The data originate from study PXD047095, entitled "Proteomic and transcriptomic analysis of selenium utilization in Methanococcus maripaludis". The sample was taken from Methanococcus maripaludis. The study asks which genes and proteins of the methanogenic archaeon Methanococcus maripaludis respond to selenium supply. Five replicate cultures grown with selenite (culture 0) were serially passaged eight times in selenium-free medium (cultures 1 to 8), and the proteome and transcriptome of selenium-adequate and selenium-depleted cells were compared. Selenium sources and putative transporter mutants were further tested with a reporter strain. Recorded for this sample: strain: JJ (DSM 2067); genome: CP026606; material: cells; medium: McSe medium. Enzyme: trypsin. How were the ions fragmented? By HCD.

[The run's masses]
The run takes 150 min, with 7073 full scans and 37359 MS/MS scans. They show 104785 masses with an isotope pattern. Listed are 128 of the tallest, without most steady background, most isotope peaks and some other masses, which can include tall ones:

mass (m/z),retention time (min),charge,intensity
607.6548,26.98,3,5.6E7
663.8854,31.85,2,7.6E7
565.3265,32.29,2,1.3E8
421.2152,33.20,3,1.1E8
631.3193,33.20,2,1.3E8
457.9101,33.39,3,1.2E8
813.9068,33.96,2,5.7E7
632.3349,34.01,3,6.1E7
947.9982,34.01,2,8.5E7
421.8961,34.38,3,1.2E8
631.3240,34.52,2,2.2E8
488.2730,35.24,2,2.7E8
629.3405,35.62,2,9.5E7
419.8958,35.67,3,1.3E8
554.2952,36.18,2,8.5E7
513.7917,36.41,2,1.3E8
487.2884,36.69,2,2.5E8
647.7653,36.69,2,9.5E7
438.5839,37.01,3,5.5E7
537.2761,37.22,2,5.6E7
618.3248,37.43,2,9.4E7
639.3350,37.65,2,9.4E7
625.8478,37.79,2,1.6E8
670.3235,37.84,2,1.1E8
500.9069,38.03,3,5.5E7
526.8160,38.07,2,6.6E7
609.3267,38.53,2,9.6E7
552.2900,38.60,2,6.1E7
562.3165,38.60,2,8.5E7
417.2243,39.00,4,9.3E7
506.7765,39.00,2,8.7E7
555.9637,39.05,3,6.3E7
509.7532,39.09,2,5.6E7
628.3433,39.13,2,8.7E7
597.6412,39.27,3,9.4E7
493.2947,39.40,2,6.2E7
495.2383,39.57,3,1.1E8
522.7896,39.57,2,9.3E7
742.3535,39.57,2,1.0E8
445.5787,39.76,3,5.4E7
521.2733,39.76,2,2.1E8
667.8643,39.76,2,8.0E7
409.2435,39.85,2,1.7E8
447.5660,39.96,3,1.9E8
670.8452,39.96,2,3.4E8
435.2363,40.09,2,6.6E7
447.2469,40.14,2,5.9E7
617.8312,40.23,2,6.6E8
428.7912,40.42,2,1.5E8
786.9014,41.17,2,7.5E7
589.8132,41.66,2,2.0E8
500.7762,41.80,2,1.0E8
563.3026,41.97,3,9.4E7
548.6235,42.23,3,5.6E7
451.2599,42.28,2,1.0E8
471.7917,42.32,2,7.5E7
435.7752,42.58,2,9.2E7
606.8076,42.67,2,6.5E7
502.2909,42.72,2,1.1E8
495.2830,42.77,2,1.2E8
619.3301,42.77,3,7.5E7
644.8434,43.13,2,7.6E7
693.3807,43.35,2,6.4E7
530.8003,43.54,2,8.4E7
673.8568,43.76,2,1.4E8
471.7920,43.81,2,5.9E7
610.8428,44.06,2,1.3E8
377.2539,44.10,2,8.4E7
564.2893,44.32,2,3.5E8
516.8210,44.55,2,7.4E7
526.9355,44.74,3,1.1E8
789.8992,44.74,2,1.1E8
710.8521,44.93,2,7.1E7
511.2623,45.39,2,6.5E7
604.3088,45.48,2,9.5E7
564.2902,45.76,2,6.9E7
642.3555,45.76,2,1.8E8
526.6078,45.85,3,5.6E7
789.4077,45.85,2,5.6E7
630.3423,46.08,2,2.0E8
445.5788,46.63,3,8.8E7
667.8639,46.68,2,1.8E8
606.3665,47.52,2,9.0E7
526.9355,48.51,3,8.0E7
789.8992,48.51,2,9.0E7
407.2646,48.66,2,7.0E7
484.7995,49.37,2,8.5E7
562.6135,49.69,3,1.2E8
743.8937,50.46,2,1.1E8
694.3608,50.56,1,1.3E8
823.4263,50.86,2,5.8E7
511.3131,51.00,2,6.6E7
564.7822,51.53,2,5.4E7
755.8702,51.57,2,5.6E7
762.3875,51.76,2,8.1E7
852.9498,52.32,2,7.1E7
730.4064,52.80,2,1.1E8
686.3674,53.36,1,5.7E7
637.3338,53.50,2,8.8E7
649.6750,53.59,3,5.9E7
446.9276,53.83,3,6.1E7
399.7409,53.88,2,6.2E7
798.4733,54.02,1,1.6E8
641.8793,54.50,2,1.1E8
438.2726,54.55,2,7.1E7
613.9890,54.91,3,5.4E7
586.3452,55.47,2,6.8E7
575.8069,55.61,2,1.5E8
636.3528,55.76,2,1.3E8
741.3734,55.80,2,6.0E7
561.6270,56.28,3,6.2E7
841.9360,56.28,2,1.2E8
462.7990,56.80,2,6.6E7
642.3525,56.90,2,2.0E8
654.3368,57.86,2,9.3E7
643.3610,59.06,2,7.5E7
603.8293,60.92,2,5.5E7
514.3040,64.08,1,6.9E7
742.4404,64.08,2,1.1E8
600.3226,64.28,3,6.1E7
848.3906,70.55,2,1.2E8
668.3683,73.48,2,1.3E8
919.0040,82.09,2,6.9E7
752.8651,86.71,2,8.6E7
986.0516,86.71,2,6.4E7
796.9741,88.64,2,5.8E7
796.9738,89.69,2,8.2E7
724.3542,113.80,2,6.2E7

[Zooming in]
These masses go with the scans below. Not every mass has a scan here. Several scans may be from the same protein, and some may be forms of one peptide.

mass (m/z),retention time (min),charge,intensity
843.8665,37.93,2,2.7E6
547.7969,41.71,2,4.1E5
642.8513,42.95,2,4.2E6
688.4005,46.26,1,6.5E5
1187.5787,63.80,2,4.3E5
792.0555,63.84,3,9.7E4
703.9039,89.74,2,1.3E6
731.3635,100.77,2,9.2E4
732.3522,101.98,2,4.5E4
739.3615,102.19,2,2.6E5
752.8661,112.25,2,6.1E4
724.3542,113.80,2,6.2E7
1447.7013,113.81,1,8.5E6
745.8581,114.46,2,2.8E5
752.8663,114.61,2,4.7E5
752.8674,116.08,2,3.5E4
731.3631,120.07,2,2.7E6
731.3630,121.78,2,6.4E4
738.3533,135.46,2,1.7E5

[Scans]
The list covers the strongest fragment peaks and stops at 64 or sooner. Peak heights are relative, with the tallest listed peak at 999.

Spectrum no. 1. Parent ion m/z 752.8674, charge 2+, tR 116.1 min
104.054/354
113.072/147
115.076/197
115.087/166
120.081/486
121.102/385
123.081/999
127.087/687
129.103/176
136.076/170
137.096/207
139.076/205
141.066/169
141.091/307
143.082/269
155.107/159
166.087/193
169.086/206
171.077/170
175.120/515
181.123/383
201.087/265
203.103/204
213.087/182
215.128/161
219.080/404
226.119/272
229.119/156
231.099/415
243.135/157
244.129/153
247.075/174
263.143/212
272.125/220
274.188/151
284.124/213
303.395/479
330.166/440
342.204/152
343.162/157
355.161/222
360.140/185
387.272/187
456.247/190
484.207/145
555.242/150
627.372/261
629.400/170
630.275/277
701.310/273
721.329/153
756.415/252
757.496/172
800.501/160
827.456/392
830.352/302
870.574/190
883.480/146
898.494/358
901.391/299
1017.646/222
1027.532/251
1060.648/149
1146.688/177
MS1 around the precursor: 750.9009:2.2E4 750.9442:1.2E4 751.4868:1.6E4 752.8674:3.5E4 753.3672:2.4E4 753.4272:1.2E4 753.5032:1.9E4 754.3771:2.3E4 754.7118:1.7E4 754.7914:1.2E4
Candidate peptides:
1) AATEE(cam)AAEALIDML (confidence 0.60)
2) another sequence or form (confidence 0.40)
Source protein: S-layer protein (TIGR01564 family) (MMJJ_06560, A0A2L1CA24), if the peptide is right
Fragment ions: immonium M (104.054), b8 (830.352), b9 (901.391), b6 (630.275), b7 (701.310), b3-H2O (226.119), b2 (143.082), b4-H2O (355.161), y2 (263.143), a2 (115.087), b3 (244.129)

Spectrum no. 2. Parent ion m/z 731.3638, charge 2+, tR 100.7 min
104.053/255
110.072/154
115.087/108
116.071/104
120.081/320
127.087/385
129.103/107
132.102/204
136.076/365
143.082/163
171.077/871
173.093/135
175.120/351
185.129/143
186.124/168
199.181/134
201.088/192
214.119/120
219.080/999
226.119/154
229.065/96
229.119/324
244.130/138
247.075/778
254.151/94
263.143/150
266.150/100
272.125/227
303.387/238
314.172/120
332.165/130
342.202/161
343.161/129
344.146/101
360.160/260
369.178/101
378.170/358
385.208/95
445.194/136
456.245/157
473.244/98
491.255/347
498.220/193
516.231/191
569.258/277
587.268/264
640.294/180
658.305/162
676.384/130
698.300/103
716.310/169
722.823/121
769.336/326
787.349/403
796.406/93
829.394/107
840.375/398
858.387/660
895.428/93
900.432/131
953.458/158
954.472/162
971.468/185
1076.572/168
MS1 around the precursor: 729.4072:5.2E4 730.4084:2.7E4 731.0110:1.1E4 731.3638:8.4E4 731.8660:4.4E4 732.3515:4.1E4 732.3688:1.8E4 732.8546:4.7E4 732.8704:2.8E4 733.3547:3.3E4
Candidate peptides:
1) AATE(me)EAAEALIDML (confidence 0.85)
2) another sequence or form (confidence 0.15)
Source protein: S-layer protein (TIGR01564 family) (MMJJ_06560, A0A2L1CA24)
Fragment ions: b9 (858.387), b8 (787.349), b9-H2O (840.375), y3 (378.170), y4 (491.255), b8-H2O (769.336), b6-H2O (569.258), b6 (587.268), y3-H2O (360.160), immonium M (104.053), internal EAA (272.125), y1 (132.102), b5-H2O (498.220), b5 (516.231), b10 (971.468), b7-H2O (640.294), b2 (143.082), b7 (658.305), internal LID (342.202), b10-H2O (953.458), b3-H2O (226.119), y2 (263.143), b3 (244.130), internal ATE(me)E (445.194), internal AAEA (343.161), internal EAL (314.172), a2 (115.087), internal E(me)EA (344.146), b4-H2O (369.178), y4-H2O (473.244), internal AEAL (385.208)

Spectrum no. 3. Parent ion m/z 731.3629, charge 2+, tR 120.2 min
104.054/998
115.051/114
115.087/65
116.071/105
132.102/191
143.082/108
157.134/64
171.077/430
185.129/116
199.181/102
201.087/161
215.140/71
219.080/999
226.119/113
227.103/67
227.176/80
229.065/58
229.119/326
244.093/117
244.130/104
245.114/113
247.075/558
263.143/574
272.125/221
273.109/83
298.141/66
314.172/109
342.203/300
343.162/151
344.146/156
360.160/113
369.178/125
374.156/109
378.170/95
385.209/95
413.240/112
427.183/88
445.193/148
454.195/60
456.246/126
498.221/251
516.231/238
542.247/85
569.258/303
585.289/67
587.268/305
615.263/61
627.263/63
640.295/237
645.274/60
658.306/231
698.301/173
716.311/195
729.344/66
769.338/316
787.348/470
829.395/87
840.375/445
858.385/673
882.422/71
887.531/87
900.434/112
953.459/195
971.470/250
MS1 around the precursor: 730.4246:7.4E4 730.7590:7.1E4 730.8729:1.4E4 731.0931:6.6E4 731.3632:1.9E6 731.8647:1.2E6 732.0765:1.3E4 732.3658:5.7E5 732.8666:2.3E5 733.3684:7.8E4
Same precursor as scan 2, but 19 min later. Recurring here: that scan's b6, b7, b8, b9, b10, y1, y2 and y3.
Candidate peptides:
1) AATE(me)EAAEALIDML (confidence 0.85)
2) another sequence or form (confidence 0.15)
Source protein: S-layer protein (TIGR01564 family) (MMJJ_06560, A0A2L1CA24)
Fragment ions: internal DM-CO (219.080), immonium M (104.054), b9 (858.385), y2 (263.143), internal DM (247.075), b8 (787.348), b9-H2O (840.375), internal ID (229.119), b8-H2O (769.338), b6 (587.268), b6-H2O (569.258), internal LID (342.203), b5-H2O (498.221), b10 (971.470), b5 (516.231), b7-H2O (640.295), b7 (658.306), internal EAA (272.125), b10-H2O (953.459), y1 (132.102), internal EA (201.087), internal E(me)EA (344.146), internal AAEA (343.162), internal ATE(me)E (445.193), b4-H2O (369.178), internal AL (185.129), y3-H2O (360.160), b3-H2O (226.119), internal TE(me) (245.114), internal ALID (413.240), internal TE(me)E (374.156), internal EAL (314.172), b2 (143.082), b3 (244.130), internal LI-CO (199.181), internal AEAL (385.209), y3 (378.170), internal E(me)E (273.109), internal LI (227.176), internal TE(me)-H2O (227.103), a2 (115.087), internal AL-CO (157.134)

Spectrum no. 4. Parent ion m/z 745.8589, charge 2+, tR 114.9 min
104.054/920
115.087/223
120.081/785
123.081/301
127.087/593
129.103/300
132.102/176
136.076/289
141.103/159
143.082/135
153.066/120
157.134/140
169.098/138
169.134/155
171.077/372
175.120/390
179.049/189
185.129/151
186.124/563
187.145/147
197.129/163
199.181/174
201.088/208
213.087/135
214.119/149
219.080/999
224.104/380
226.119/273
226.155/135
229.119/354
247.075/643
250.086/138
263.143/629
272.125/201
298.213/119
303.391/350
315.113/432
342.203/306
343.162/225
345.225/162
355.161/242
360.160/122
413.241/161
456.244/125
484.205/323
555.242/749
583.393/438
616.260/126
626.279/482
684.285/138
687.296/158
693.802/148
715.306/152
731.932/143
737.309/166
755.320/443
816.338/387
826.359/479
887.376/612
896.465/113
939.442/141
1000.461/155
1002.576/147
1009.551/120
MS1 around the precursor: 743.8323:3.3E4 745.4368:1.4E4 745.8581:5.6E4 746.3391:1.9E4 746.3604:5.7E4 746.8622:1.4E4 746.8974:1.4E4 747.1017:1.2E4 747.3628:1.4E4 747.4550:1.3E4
Candidate peptides: unknown

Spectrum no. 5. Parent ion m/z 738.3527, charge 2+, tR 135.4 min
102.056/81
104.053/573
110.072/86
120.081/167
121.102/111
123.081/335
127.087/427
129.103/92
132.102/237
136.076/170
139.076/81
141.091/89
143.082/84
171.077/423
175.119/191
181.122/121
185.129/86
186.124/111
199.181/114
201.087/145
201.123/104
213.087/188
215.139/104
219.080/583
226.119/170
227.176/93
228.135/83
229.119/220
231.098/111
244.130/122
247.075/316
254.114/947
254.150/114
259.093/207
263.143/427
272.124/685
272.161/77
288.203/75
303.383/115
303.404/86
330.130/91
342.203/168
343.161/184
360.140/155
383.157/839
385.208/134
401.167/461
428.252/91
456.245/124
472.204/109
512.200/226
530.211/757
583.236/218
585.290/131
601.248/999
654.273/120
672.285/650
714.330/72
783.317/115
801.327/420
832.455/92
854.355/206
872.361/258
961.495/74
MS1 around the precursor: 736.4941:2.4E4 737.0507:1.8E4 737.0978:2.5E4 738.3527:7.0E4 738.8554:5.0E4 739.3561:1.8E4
Relative to scan 2, the neutral mass is about 13.98 Da heavier. Recurring here: scan 2's y1 and y2. Shifted by that mass: scan 2's b5 to 530.211, b6 to 601.248, b7 to 672.285, b8 to 801.327, b9 to 872.361.
Candidate peptides:
1) (fo)-AATEEAAEALIDML (confidence 0.90)
Source protein: S-layer protein (TIGR01564 family) (MMJJ_06560, A0A2L1CA24)
Fragment ions: b6 (601.248), b3-H2O (254.114), b4-H2O (383.157), b5 (530.211), b3 (272.124), b7 (672.285), internal DM-CO (219.080), immonium M (104.053), b4 (401.167), y2 (263.143), b2 (171.077), b8 (801.327), internal DM (247.075), b9 (872.361), y1 (132.102), b5-H2O (512.200), internal ID (229.119), b6-H2O (583.236), internal EE (259.093), b9-H2O (854.355), internal TE-H2O (213.087), internal AAEA (343.161), internal LID (342.203), internal TEE (360.140), internal EA (201.087), internal AEAL (385.208), a3 (244.130), b7-H2O (654.273), b8-H2O (783.317), internal LI-CO (199.181), internal TE (231.098), internal ID-CO (201.123), internal LI (227.176), internal EEA (330.130), internal AL (185.129), a2 (143.082), immonium E (102.056)

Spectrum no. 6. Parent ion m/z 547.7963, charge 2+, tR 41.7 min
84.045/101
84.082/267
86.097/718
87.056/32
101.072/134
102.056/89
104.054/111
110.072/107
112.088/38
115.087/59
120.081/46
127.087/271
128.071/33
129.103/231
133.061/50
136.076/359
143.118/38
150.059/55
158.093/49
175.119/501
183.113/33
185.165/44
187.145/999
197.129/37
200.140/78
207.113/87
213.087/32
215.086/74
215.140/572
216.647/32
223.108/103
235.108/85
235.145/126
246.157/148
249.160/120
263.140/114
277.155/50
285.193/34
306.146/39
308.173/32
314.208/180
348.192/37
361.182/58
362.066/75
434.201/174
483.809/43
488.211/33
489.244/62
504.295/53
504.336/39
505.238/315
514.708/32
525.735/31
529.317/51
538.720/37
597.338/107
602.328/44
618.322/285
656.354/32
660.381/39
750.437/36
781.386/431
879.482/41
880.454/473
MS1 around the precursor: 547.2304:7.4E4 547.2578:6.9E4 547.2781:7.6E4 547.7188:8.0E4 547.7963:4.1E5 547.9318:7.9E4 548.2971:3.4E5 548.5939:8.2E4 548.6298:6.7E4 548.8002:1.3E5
Candidate peptides:
1) TIVYIAGSDR (confidence 0.99)
Source protein: S-layer protein outer domain-containing protein (HNP94_000869, A0A2L1C872)
Fragment ions: a2 (187.145), immonium L/I (86.097), b2 (215.140), y1 (175.119), y8 (880.454), y7 (781.386), immonium Y (136.076), y5 (505.238), y6 (618.322), b3 (314.208), y4 (434.201), internal VY-CO (235.145), internal YI-CO (249.160), internal VY (263.140), internal YI (277.155), y1-NH3 (158.093), immonium R-NH3 (112.088), internal YIA (348.192), b2-H2O (197.129), y5-NH3 (488.211)

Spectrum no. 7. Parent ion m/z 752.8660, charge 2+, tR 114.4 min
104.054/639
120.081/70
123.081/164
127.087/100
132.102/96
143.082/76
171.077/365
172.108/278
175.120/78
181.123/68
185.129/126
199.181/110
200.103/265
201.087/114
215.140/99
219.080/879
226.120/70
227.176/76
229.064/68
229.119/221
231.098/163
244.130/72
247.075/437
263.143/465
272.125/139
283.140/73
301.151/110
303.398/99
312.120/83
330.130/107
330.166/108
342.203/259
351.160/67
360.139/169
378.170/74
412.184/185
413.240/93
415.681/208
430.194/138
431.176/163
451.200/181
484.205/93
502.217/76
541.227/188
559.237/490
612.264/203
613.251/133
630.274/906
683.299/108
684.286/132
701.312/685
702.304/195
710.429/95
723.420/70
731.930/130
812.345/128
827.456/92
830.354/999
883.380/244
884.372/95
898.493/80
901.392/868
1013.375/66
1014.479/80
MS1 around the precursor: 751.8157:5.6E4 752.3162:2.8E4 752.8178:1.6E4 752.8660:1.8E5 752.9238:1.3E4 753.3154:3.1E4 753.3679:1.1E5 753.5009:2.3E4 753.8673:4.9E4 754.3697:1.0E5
Candidate peptides:
1) (cam)-AATEEAAEALIDML (confidence 0.35)
2) AATE(cam)EAAEALIDML (confidence 0.30)
3) another sequence or form (confidence 0.35)
Localization is not certain.
Source protein: S-layer protein (TIGR01564 family) (MMJJ_06560, A0A2L1CA24), if the peptide is right
Fragment ions, taking the likeliest candidate: b8 (830.354), b6 (630.274), internal DM-CO (219.080), b9 (901.392), b7 (701.312), immonium M (104.054), b5 (559.237), y2 (263.143), internal DM (247.075), a2 (172.108), b2 (200.103), internal LID (342.203), b9-H2O (883.380), internal ID (229.119), b6-H2O (612.264), b5-H2O (541.227), b4-H2O (412.184), internal TEE (360.139), internal ATEE (431.176), internal TE (231.098), internal EAA (272.125), b4 (430.194), b8-H2O (812.345), internal AL (185.129), internal EA (201.087), internal LI-CO (199.181), b3 (301.151), b7-H2O (683.299), internal EEA (330.130), y1 (132.102), internal ALID (413.240), internal EEA-H2O (312.120), b10 (1014.479), internal AA (143.082), internal LI (227.176), y3 (378.170), b3-H2O (283.140)

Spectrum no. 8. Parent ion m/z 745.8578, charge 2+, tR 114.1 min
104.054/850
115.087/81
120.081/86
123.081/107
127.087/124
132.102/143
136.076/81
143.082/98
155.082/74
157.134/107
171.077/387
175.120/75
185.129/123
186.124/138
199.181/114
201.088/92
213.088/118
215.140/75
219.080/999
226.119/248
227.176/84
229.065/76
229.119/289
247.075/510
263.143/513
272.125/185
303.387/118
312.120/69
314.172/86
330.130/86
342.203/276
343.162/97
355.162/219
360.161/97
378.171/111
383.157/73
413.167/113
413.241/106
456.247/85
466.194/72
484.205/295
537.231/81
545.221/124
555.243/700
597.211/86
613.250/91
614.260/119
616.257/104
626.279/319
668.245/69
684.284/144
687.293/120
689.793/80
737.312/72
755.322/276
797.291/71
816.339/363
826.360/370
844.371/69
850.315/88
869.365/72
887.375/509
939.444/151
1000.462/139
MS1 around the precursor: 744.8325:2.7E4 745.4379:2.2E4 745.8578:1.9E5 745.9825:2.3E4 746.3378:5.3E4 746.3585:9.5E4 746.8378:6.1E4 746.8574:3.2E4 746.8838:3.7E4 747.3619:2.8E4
Candidate peptides: unknown

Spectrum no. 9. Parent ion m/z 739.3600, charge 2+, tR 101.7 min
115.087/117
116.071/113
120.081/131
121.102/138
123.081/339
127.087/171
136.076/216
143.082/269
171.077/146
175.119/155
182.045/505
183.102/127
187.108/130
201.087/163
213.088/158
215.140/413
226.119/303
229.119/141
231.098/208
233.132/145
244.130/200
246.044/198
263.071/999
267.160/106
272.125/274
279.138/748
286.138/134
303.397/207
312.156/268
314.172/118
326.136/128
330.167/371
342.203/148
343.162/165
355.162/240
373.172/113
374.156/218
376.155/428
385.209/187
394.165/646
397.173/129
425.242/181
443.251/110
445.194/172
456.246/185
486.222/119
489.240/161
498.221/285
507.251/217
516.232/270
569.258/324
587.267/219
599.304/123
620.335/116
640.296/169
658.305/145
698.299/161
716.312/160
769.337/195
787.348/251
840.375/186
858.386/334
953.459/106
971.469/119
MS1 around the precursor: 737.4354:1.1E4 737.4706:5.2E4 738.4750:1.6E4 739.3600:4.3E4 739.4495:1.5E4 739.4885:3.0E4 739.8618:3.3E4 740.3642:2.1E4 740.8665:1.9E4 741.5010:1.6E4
Compared with scan 2, this peptide measures about 15.99 Da heavier. Recurring here: scan 2's b2, b3, b5, b6, b7, b8, b9 and b10. Moved by the same mass: that scan's y2 to 279.138, y3 to 394.165, y4 to 507.251.
Candidate peptides:
1) AATEE(me)AAEALIDM(ox)L (confidence 0.90)
Source protein: S-layer protein (TIGR01564 family) (MMJJ_06560, A0A2L1CA24)
Fragment ions: internal DM(ox) (263.071), y2 (279.138), y3 (394.165), y3-H2O (376.155), y2-CH4SO (215.140), y3-CH4SO (330.167), b9 (858.386), b6-H2O (569.258), b3-H2O (226.119), b5-H2O (498.221), internal AAE (272.125), b5 (516.232), b2 (143.082), b8 (787.348), b4-H2O (355.162), b6 (587.267), internal TEE(me) (374.156), y4 (507.251), internal TE (231.098), b3 (244.130), b8-H2O (769.337), internal AEAL (385.209), b9-H2O (840.375), internal ATEE(me) (445.194), b7-H2O (640.296), internal AAEA (343.162), internal AE (201.087), y4-H2O (489.240), internal TE-H2O (213.088), internal LID (342.203), b7 (658.305), internal ID (229.119), internal E(me)AA (286.138), b10 (971.469), internal EAL (314.172), a2 (115.087), y5 (620.335), b4 (373.172), y4-CH4SO (443.251), b10-H2O (953.459)

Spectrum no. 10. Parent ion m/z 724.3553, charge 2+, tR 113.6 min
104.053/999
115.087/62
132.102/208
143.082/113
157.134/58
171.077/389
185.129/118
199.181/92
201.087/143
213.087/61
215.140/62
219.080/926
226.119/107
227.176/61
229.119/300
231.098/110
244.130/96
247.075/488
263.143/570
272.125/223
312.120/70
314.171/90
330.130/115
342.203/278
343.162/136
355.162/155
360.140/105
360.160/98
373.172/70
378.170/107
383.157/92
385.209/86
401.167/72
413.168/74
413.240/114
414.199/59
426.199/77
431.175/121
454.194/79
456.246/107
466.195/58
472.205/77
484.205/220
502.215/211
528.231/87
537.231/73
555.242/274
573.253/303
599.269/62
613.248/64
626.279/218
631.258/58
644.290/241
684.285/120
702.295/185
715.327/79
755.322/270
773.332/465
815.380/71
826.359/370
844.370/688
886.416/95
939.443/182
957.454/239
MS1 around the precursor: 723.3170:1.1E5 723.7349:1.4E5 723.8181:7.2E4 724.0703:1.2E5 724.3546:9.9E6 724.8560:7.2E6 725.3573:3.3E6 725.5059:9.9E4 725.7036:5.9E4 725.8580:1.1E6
Relative to scan 3, the neutral mass is about 14.02 Da lighter. Recurring here: scan 3's b2, b3, y1, y2 and y3. Moved by the same mass: that scan's b5 to 502.215, b6 to 573.253, b7 to 644.290, b8 to 773.332, b9 to 844.370.
Candidate peptides:
1) AATEEAAEALIDML (confidence 0.99)
Source protein: S-layer protein (TIGR01564 family) (MMJJ_06560, A0A2L1CA24)
Fragment ions: immonium M (104.053), internal DM-CO (219.080), b9 (844.370), y2 (263.143), internal DM (247.075), b8 (773.332), b9-H2O (826.359), b6 (573.253), internal ID (229.119), internal LID (342.203), b6-H2O (555.242), b8-H2O (755.322), b7 (644.290), b10 (957.454), internal EAA (272.125), b5-H2O (484.205), b7-H2O (626.279), b5 (502.215), y1 (132.102), b10-H2O (939.443), b4-H2O (355.162), internal EA (201.087), internal AAEA (343.162), internal ATEE (431.175), internal AL (185.129), internal EEA (330.130), internal ALID (413.240), b2 (143.082), internal TE (231.098), b3-H2O (226.119), y3 (378.170), internal TEE (360.140), y3-H2O (360.160), b3 (244.130), internal LI-CO (199.181), internal EAL (314.171), internal AEAL (385.209), internal EEAA (401.167), internal EEA-H2O (312.120), b4 (373.172), a2 (115.087), internal LI (227.176), internal TE-H2O (213.087), internal AL-CO (157.134)

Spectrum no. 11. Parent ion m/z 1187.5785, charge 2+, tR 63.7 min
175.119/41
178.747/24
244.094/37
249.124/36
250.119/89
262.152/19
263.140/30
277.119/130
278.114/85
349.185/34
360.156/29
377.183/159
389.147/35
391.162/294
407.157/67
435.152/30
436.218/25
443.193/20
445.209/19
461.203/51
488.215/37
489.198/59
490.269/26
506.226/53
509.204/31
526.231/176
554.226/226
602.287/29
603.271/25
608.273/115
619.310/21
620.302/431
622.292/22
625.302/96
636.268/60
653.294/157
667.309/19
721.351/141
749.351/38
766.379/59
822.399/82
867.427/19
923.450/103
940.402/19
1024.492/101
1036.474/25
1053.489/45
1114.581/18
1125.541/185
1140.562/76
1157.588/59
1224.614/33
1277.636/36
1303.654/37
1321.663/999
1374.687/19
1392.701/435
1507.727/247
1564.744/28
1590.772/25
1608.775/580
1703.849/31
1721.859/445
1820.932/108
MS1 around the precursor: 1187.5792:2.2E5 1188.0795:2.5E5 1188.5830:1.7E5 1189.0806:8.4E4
Candidate peptides:
1) FENYVITDAPVTTTTTPSSSSR (confidence 0.99)
Source protein: S-layer protein outer domain-containing protein (HNP94_000869, A0A2L1C872)
Fragment ions: y13 (1321.663), y16 (1608.775), y17 (1721.859), y14 (1392.701), y6 (620.302), b3 (391.162), y15 (1507.727), b4 (554.226), y11 (1125.541), a4 (526.231), internal NYV (377.183), b5 (653.294), y7 (721.351), b2 (277.119), y18 (1820.932), y9 (923.450), y10 (1024.492), a5 (625.302), internal NY-CO (250.119), internal NY (278.114), y8 (822.399), internal ENY (407.157), b5-NH3 (636.268), b6 (766.379), y5-NH3 (506.226), b9 (1053.489), y1 (175.119), b6-NH3 (749.351), y13-H2O (1303.654), internal EN (244.094), a2 (249.124), internal ENY-H2O (389.147), y3 (349.185), y12 (1224.614), y17-H2O (1703.849), internal YV (263.140), y6-H2O (602.287), internal NYVI (490.269), y4 (436.218), y16-H2O (1590.772), y6-NH3 (603.271), b9-NH3 (1036.474), y14-H2O (1374.687), y2 (262.152), b7 (867.427)

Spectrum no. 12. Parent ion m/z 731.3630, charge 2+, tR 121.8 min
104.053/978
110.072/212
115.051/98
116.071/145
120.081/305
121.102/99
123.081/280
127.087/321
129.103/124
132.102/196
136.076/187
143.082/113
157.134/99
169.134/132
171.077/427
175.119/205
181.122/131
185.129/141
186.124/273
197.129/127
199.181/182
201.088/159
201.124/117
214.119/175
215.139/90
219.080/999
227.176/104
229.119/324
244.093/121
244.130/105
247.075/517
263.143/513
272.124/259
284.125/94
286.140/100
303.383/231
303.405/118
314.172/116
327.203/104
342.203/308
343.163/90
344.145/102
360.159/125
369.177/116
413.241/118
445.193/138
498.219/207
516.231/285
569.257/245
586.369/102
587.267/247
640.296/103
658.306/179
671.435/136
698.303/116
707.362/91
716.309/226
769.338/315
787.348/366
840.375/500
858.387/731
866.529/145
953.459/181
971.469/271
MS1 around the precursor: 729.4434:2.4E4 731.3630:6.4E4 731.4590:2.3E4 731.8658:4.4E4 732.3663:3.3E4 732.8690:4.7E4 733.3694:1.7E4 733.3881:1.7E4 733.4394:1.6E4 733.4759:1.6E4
The same precursor as scan 3, but 2 min later. The peaks in common include scan 3's b5, b6, b7, b8, b9, b10, y1 and y2.
Candidate peptides:
1) AATE(me)EAAEALIDML (confidence 0.85)
2) another sequence or form (confidence 0.15)
Source protein: S-layer protein (TIGR01564 family) (MMJJ_06560, A0A2L1CA24)
Fragment ions: immonium M (104.053), b9 (858.387), y2 (263.143), b9-H2O (840.375), b8 (787.348), b8-H2O (769.338), internal LID (342.203), b5 (516.231), b10 (971.469), internal EAA (272.124), b6 (587.267), b6-H2O (569.257), b5-H2O (498.219), y1 (132.102), b10-H2O (953.459), b7 (658.306), internal ATE(me)E (445.193), y3-H2O (360.159), internal ALID (413.241), internal EAL (314.172), b4-H2O (369.177), b2 (143.082), b3 (244.130), b7-H2O (640.296), internal E(me)EA (344.145), internal AAEA (343.163)

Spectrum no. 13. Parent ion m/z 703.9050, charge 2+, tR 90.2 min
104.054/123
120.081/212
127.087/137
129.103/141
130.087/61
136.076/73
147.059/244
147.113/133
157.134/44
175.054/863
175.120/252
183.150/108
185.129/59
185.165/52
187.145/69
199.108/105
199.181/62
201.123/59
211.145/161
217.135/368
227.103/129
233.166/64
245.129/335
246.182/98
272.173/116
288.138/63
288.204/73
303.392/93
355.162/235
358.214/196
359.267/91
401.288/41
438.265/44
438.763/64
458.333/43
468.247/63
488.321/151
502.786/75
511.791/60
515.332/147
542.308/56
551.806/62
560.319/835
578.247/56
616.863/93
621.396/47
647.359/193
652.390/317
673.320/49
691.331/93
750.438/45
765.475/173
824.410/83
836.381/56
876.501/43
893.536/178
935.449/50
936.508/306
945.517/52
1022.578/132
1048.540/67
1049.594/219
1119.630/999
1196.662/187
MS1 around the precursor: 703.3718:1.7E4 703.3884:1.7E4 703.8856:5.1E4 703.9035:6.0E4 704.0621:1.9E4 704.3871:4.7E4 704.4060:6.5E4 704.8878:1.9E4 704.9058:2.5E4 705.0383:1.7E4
Candidate peptides:
1) IPFLGEEYVLVK (confidence 0.50)
2) LPFLGEEYVLVK (confidence 0.50)
I/L variants: identical fragment masses.
Source protein: S-layer protein (TIGR01564 family) (MMJJ_06560, A0A2L1CA24)
Fragment ions, taking the likeliest candidate: y8 (936.508), y9 (1049.594), immonium F (120.081), b3 (358.214), y11++ (647.359), y10 (1196.662), b2 (211.145), y1-H2O (129.103), y1 (147.113), a2 (183.150), y2 (246.182), y3 (359.267), immonium Y (136.076), b9 (1048.540), y1-NH3 (130.087), internal PFLGEE (673.320), y5 (621.396), y6 (750.438), y4 (458.333)

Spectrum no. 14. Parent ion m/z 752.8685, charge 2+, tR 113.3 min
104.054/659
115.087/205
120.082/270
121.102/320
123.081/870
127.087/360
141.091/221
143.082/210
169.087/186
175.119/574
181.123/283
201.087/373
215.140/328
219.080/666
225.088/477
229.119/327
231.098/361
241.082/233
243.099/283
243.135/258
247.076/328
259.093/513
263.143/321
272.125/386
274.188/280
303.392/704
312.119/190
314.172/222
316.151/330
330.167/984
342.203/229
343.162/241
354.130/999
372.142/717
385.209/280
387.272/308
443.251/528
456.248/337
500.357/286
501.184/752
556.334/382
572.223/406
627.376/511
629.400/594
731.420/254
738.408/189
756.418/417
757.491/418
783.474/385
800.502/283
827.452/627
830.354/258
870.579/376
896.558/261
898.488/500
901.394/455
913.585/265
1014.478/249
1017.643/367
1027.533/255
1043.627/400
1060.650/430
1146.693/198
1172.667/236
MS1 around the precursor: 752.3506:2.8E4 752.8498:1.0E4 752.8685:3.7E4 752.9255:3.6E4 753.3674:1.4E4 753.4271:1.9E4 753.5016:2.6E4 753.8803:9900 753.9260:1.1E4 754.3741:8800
Candidate peptides:
1) AATEEAAE(cam)ALIDML (confidence 0.10)
2) AATE(cam)EAAEALIDML (confidence 0.10)
3) AATEE(cam)AAEALIDML (confidence 0.10)
4) another sequence or form (confidence 0.70)
Localization is not certain.
Source protein: S-layer protein (TIGR01564 family) (MMJJ_06560, A0A2L1CA24), if the peptide is right
Fragment ions, taking the likeliest candidate: immonium M (104.054), b9 (901.394), y2 (263.143), b8 (830.354), b10 (1014.478), b2 (143.082), a2 (115.087)

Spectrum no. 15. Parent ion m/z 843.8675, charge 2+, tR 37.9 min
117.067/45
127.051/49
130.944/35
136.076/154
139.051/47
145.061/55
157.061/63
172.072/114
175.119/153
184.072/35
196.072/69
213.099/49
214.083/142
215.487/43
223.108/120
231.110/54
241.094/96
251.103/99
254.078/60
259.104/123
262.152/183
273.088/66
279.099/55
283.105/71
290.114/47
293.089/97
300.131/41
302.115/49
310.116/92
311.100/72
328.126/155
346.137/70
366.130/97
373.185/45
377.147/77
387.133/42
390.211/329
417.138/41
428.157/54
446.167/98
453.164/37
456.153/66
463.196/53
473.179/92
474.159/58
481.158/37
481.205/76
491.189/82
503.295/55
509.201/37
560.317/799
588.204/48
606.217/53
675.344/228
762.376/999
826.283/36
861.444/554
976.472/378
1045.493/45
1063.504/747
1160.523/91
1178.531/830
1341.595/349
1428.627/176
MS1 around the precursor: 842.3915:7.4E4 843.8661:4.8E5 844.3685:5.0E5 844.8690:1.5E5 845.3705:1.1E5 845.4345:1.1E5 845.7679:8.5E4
Candidate peptides:
1) GGGSSYDSDVSDGIQSR (confidence 0.99)
Source protein: S-layer protein outer domain-containing protein (HNP94_000869, A0A2L1C872)
Fragment ions: y7 (762.376), y11 (1178.531), y5 (560.317), y10 (1063.504), y8 (861.444), y9 (976.472), y12 (1341.595), y3 (390.211), y6 (675.344), y2 (262.152), y13 (1428.627), b5-H2O (328.126), immonium Y (136.076), y1 (175.119), b4 (259.104), internal SY-CO (223.108), b3 (172.072), internal SY (251.103), internal SYD (366.130), b4-H2O (241.094), y11-H2O (1160.523), b6-H2O (491.189), a6 (481.205), b5 (346.137), internal YD (279.099), y4 (503.295), internal GS (145.061), a4 (231.110), b7-H2O (606.217), internal GS-H2O (127.051), y10-H2O (1045.493), y3-NH3 (373.185), internal GS-CO (117.067), internal YDSD (481.158), internal SSYD (453.164), b6 (509.201), b9 (826.283)

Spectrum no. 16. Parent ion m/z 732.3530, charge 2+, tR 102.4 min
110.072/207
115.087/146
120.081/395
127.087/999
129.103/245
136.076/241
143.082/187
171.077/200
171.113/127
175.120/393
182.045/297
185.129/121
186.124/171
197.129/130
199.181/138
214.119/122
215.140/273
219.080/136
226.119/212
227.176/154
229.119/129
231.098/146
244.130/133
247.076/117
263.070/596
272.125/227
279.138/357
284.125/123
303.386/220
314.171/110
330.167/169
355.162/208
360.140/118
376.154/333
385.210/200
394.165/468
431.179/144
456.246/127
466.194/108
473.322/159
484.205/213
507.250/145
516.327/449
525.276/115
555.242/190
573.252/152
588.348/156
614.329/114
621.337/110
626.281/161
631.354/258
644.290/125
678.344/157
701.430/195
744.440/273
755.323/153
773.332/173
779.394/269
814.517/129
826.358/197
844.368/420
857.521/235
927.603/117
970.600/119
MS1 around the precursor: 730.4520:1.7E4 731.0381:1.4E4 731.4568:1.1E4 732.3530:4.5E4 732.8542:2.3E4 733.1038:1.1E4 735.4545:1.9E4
Against scan 9, the neutral mass is about 14.01 Da lighter. Recurring here: scan 9's b2, b3, y2, y3 and y4. Shifted by that mass: that scan's b6 to 573.252, b7 to 644.290, b8 to 773.332, b9 to 844.368.
Candidate peptides:
1) AATEEAAEALIDM(ox)L (confidence 0.99)
Source protein: S-layer protein (TIGR01564 family) (MMJJ_06560, A0A2L1CA24)
Fragment ions: y3 (394.165), b9 (844.368), y2 (279.138), y3-H2O (376.154), y2-CH4SO (215.140), internal EAA (272.125), b5-H2O (484.205), b3-H2O (226.119), b4-H2O (355.162), internal AEAL (385.210), b9-H2O (826.358), b6-H2O (555.242), b2 (143.082), b8 (773.332), y3-CH4SO (330.167), b7-H2O (626.281), b8-H2O (755.323), b6 (573.252), a2 (115.087), y4 (507.250), internal ATEE (431.179), b3 (244.130), b7 (644.290), internal TEE (360.140), internal EAL (314.171)

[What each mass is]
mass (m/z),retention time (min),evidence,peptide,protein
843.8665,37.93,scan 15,GGGSSYDSDVSDGIQSR,S-layer protein outer domain-containing protein (A0A2L1C872)
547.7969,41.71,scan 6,TIVYIAGSDR,S-layer protein outer domain-containing protein (A0A2L1C872)
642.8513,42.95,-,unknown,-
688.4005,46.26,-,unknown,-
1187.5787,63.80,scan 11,FENYVITDAPVTTTTTPSSSSR,S-layer protein outer domain-containing protein (A0A2L1C872)
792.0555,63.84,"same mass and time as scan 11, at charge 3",FENYVITDAPVTTTTTPSSSSR,S-layer protein outer domain-containing protein (A0A2L1C872)
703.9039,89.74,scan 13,IPFLGEEYVLVK (I or L uncertain),S-layer protein (TIGR01564 family) (A0A2L1CA24)
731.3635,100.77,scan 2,AATE(me)EAAEALIDML,S-layer protein (TIGR01564 family) (A0A2L1CA24)
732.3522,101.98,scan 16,AATEEAAEALIDM(ox)L,S-layer protein (TIGR01564 family) (A0A2L1CA24)
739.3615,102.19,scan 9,AATEE(me)AAEALIDM(ox)L,S-layer protein (TIGR01564 family) (A0A2L1CA24)
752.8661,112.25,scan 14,AATEEAAE(cam)ALIDML (only a guess),"S-layer protein (TIGR01564 family) (A0A2L1CA24), if the peptide is right"
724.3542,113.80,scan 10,AATEEAAEALIDML,S-layer protein (TIGR01564 family) (A0A2L1CA24)
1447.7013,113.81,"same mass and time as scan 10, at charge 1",AATEEAAEALIDML,S-layer protein (TIGR01564 family) (A0A2L1CA24)
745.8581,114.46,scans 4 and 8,unknown,-
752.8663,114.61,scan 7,(cam)-AATEEAAEALIDML (only a guess),"S-layer protein (TIGR01564 family) (A0A2L1CA24), if the peptide is right"
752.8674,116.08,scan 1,AATEE(cam)AAEALIDML (uncertain),"S-layer protein (TIGR01564 family) (A0A2L1CA24), if the peptide is right"
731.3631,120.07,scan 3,AATE(me)EAAEALIDML,S-layer protein (TIGR01564 family) (A0A2L1CA24)
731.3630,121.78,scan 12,AATE(me)EAAEALIDML,S-layer protein (TIGR01564 family) (A0A2L1CA24)
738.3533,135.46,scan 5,(fo)-AATEEAAEALIDML,S-layer protein (TIGR01564 family) (A0A2L1CA24)

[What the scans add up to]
- Scans 2, 3, 5, 9, 10, 12, 13 and 16: 2 peptides of S-layer protein (TIGR01564 family) (MMJJ_06560, A0A2L1CA24). These scans cover residues 217-228 and 525-538 of its 538 residues. Scans 1, 7 and 14 may belong here too.
- Scans 6, 11 and 15: 3 peptides of S-layer protein outer domain-containing protein (HNP94_000869, A0A2L1C872). These scans cover residues 251-289 and 383-392 of its 426 residues.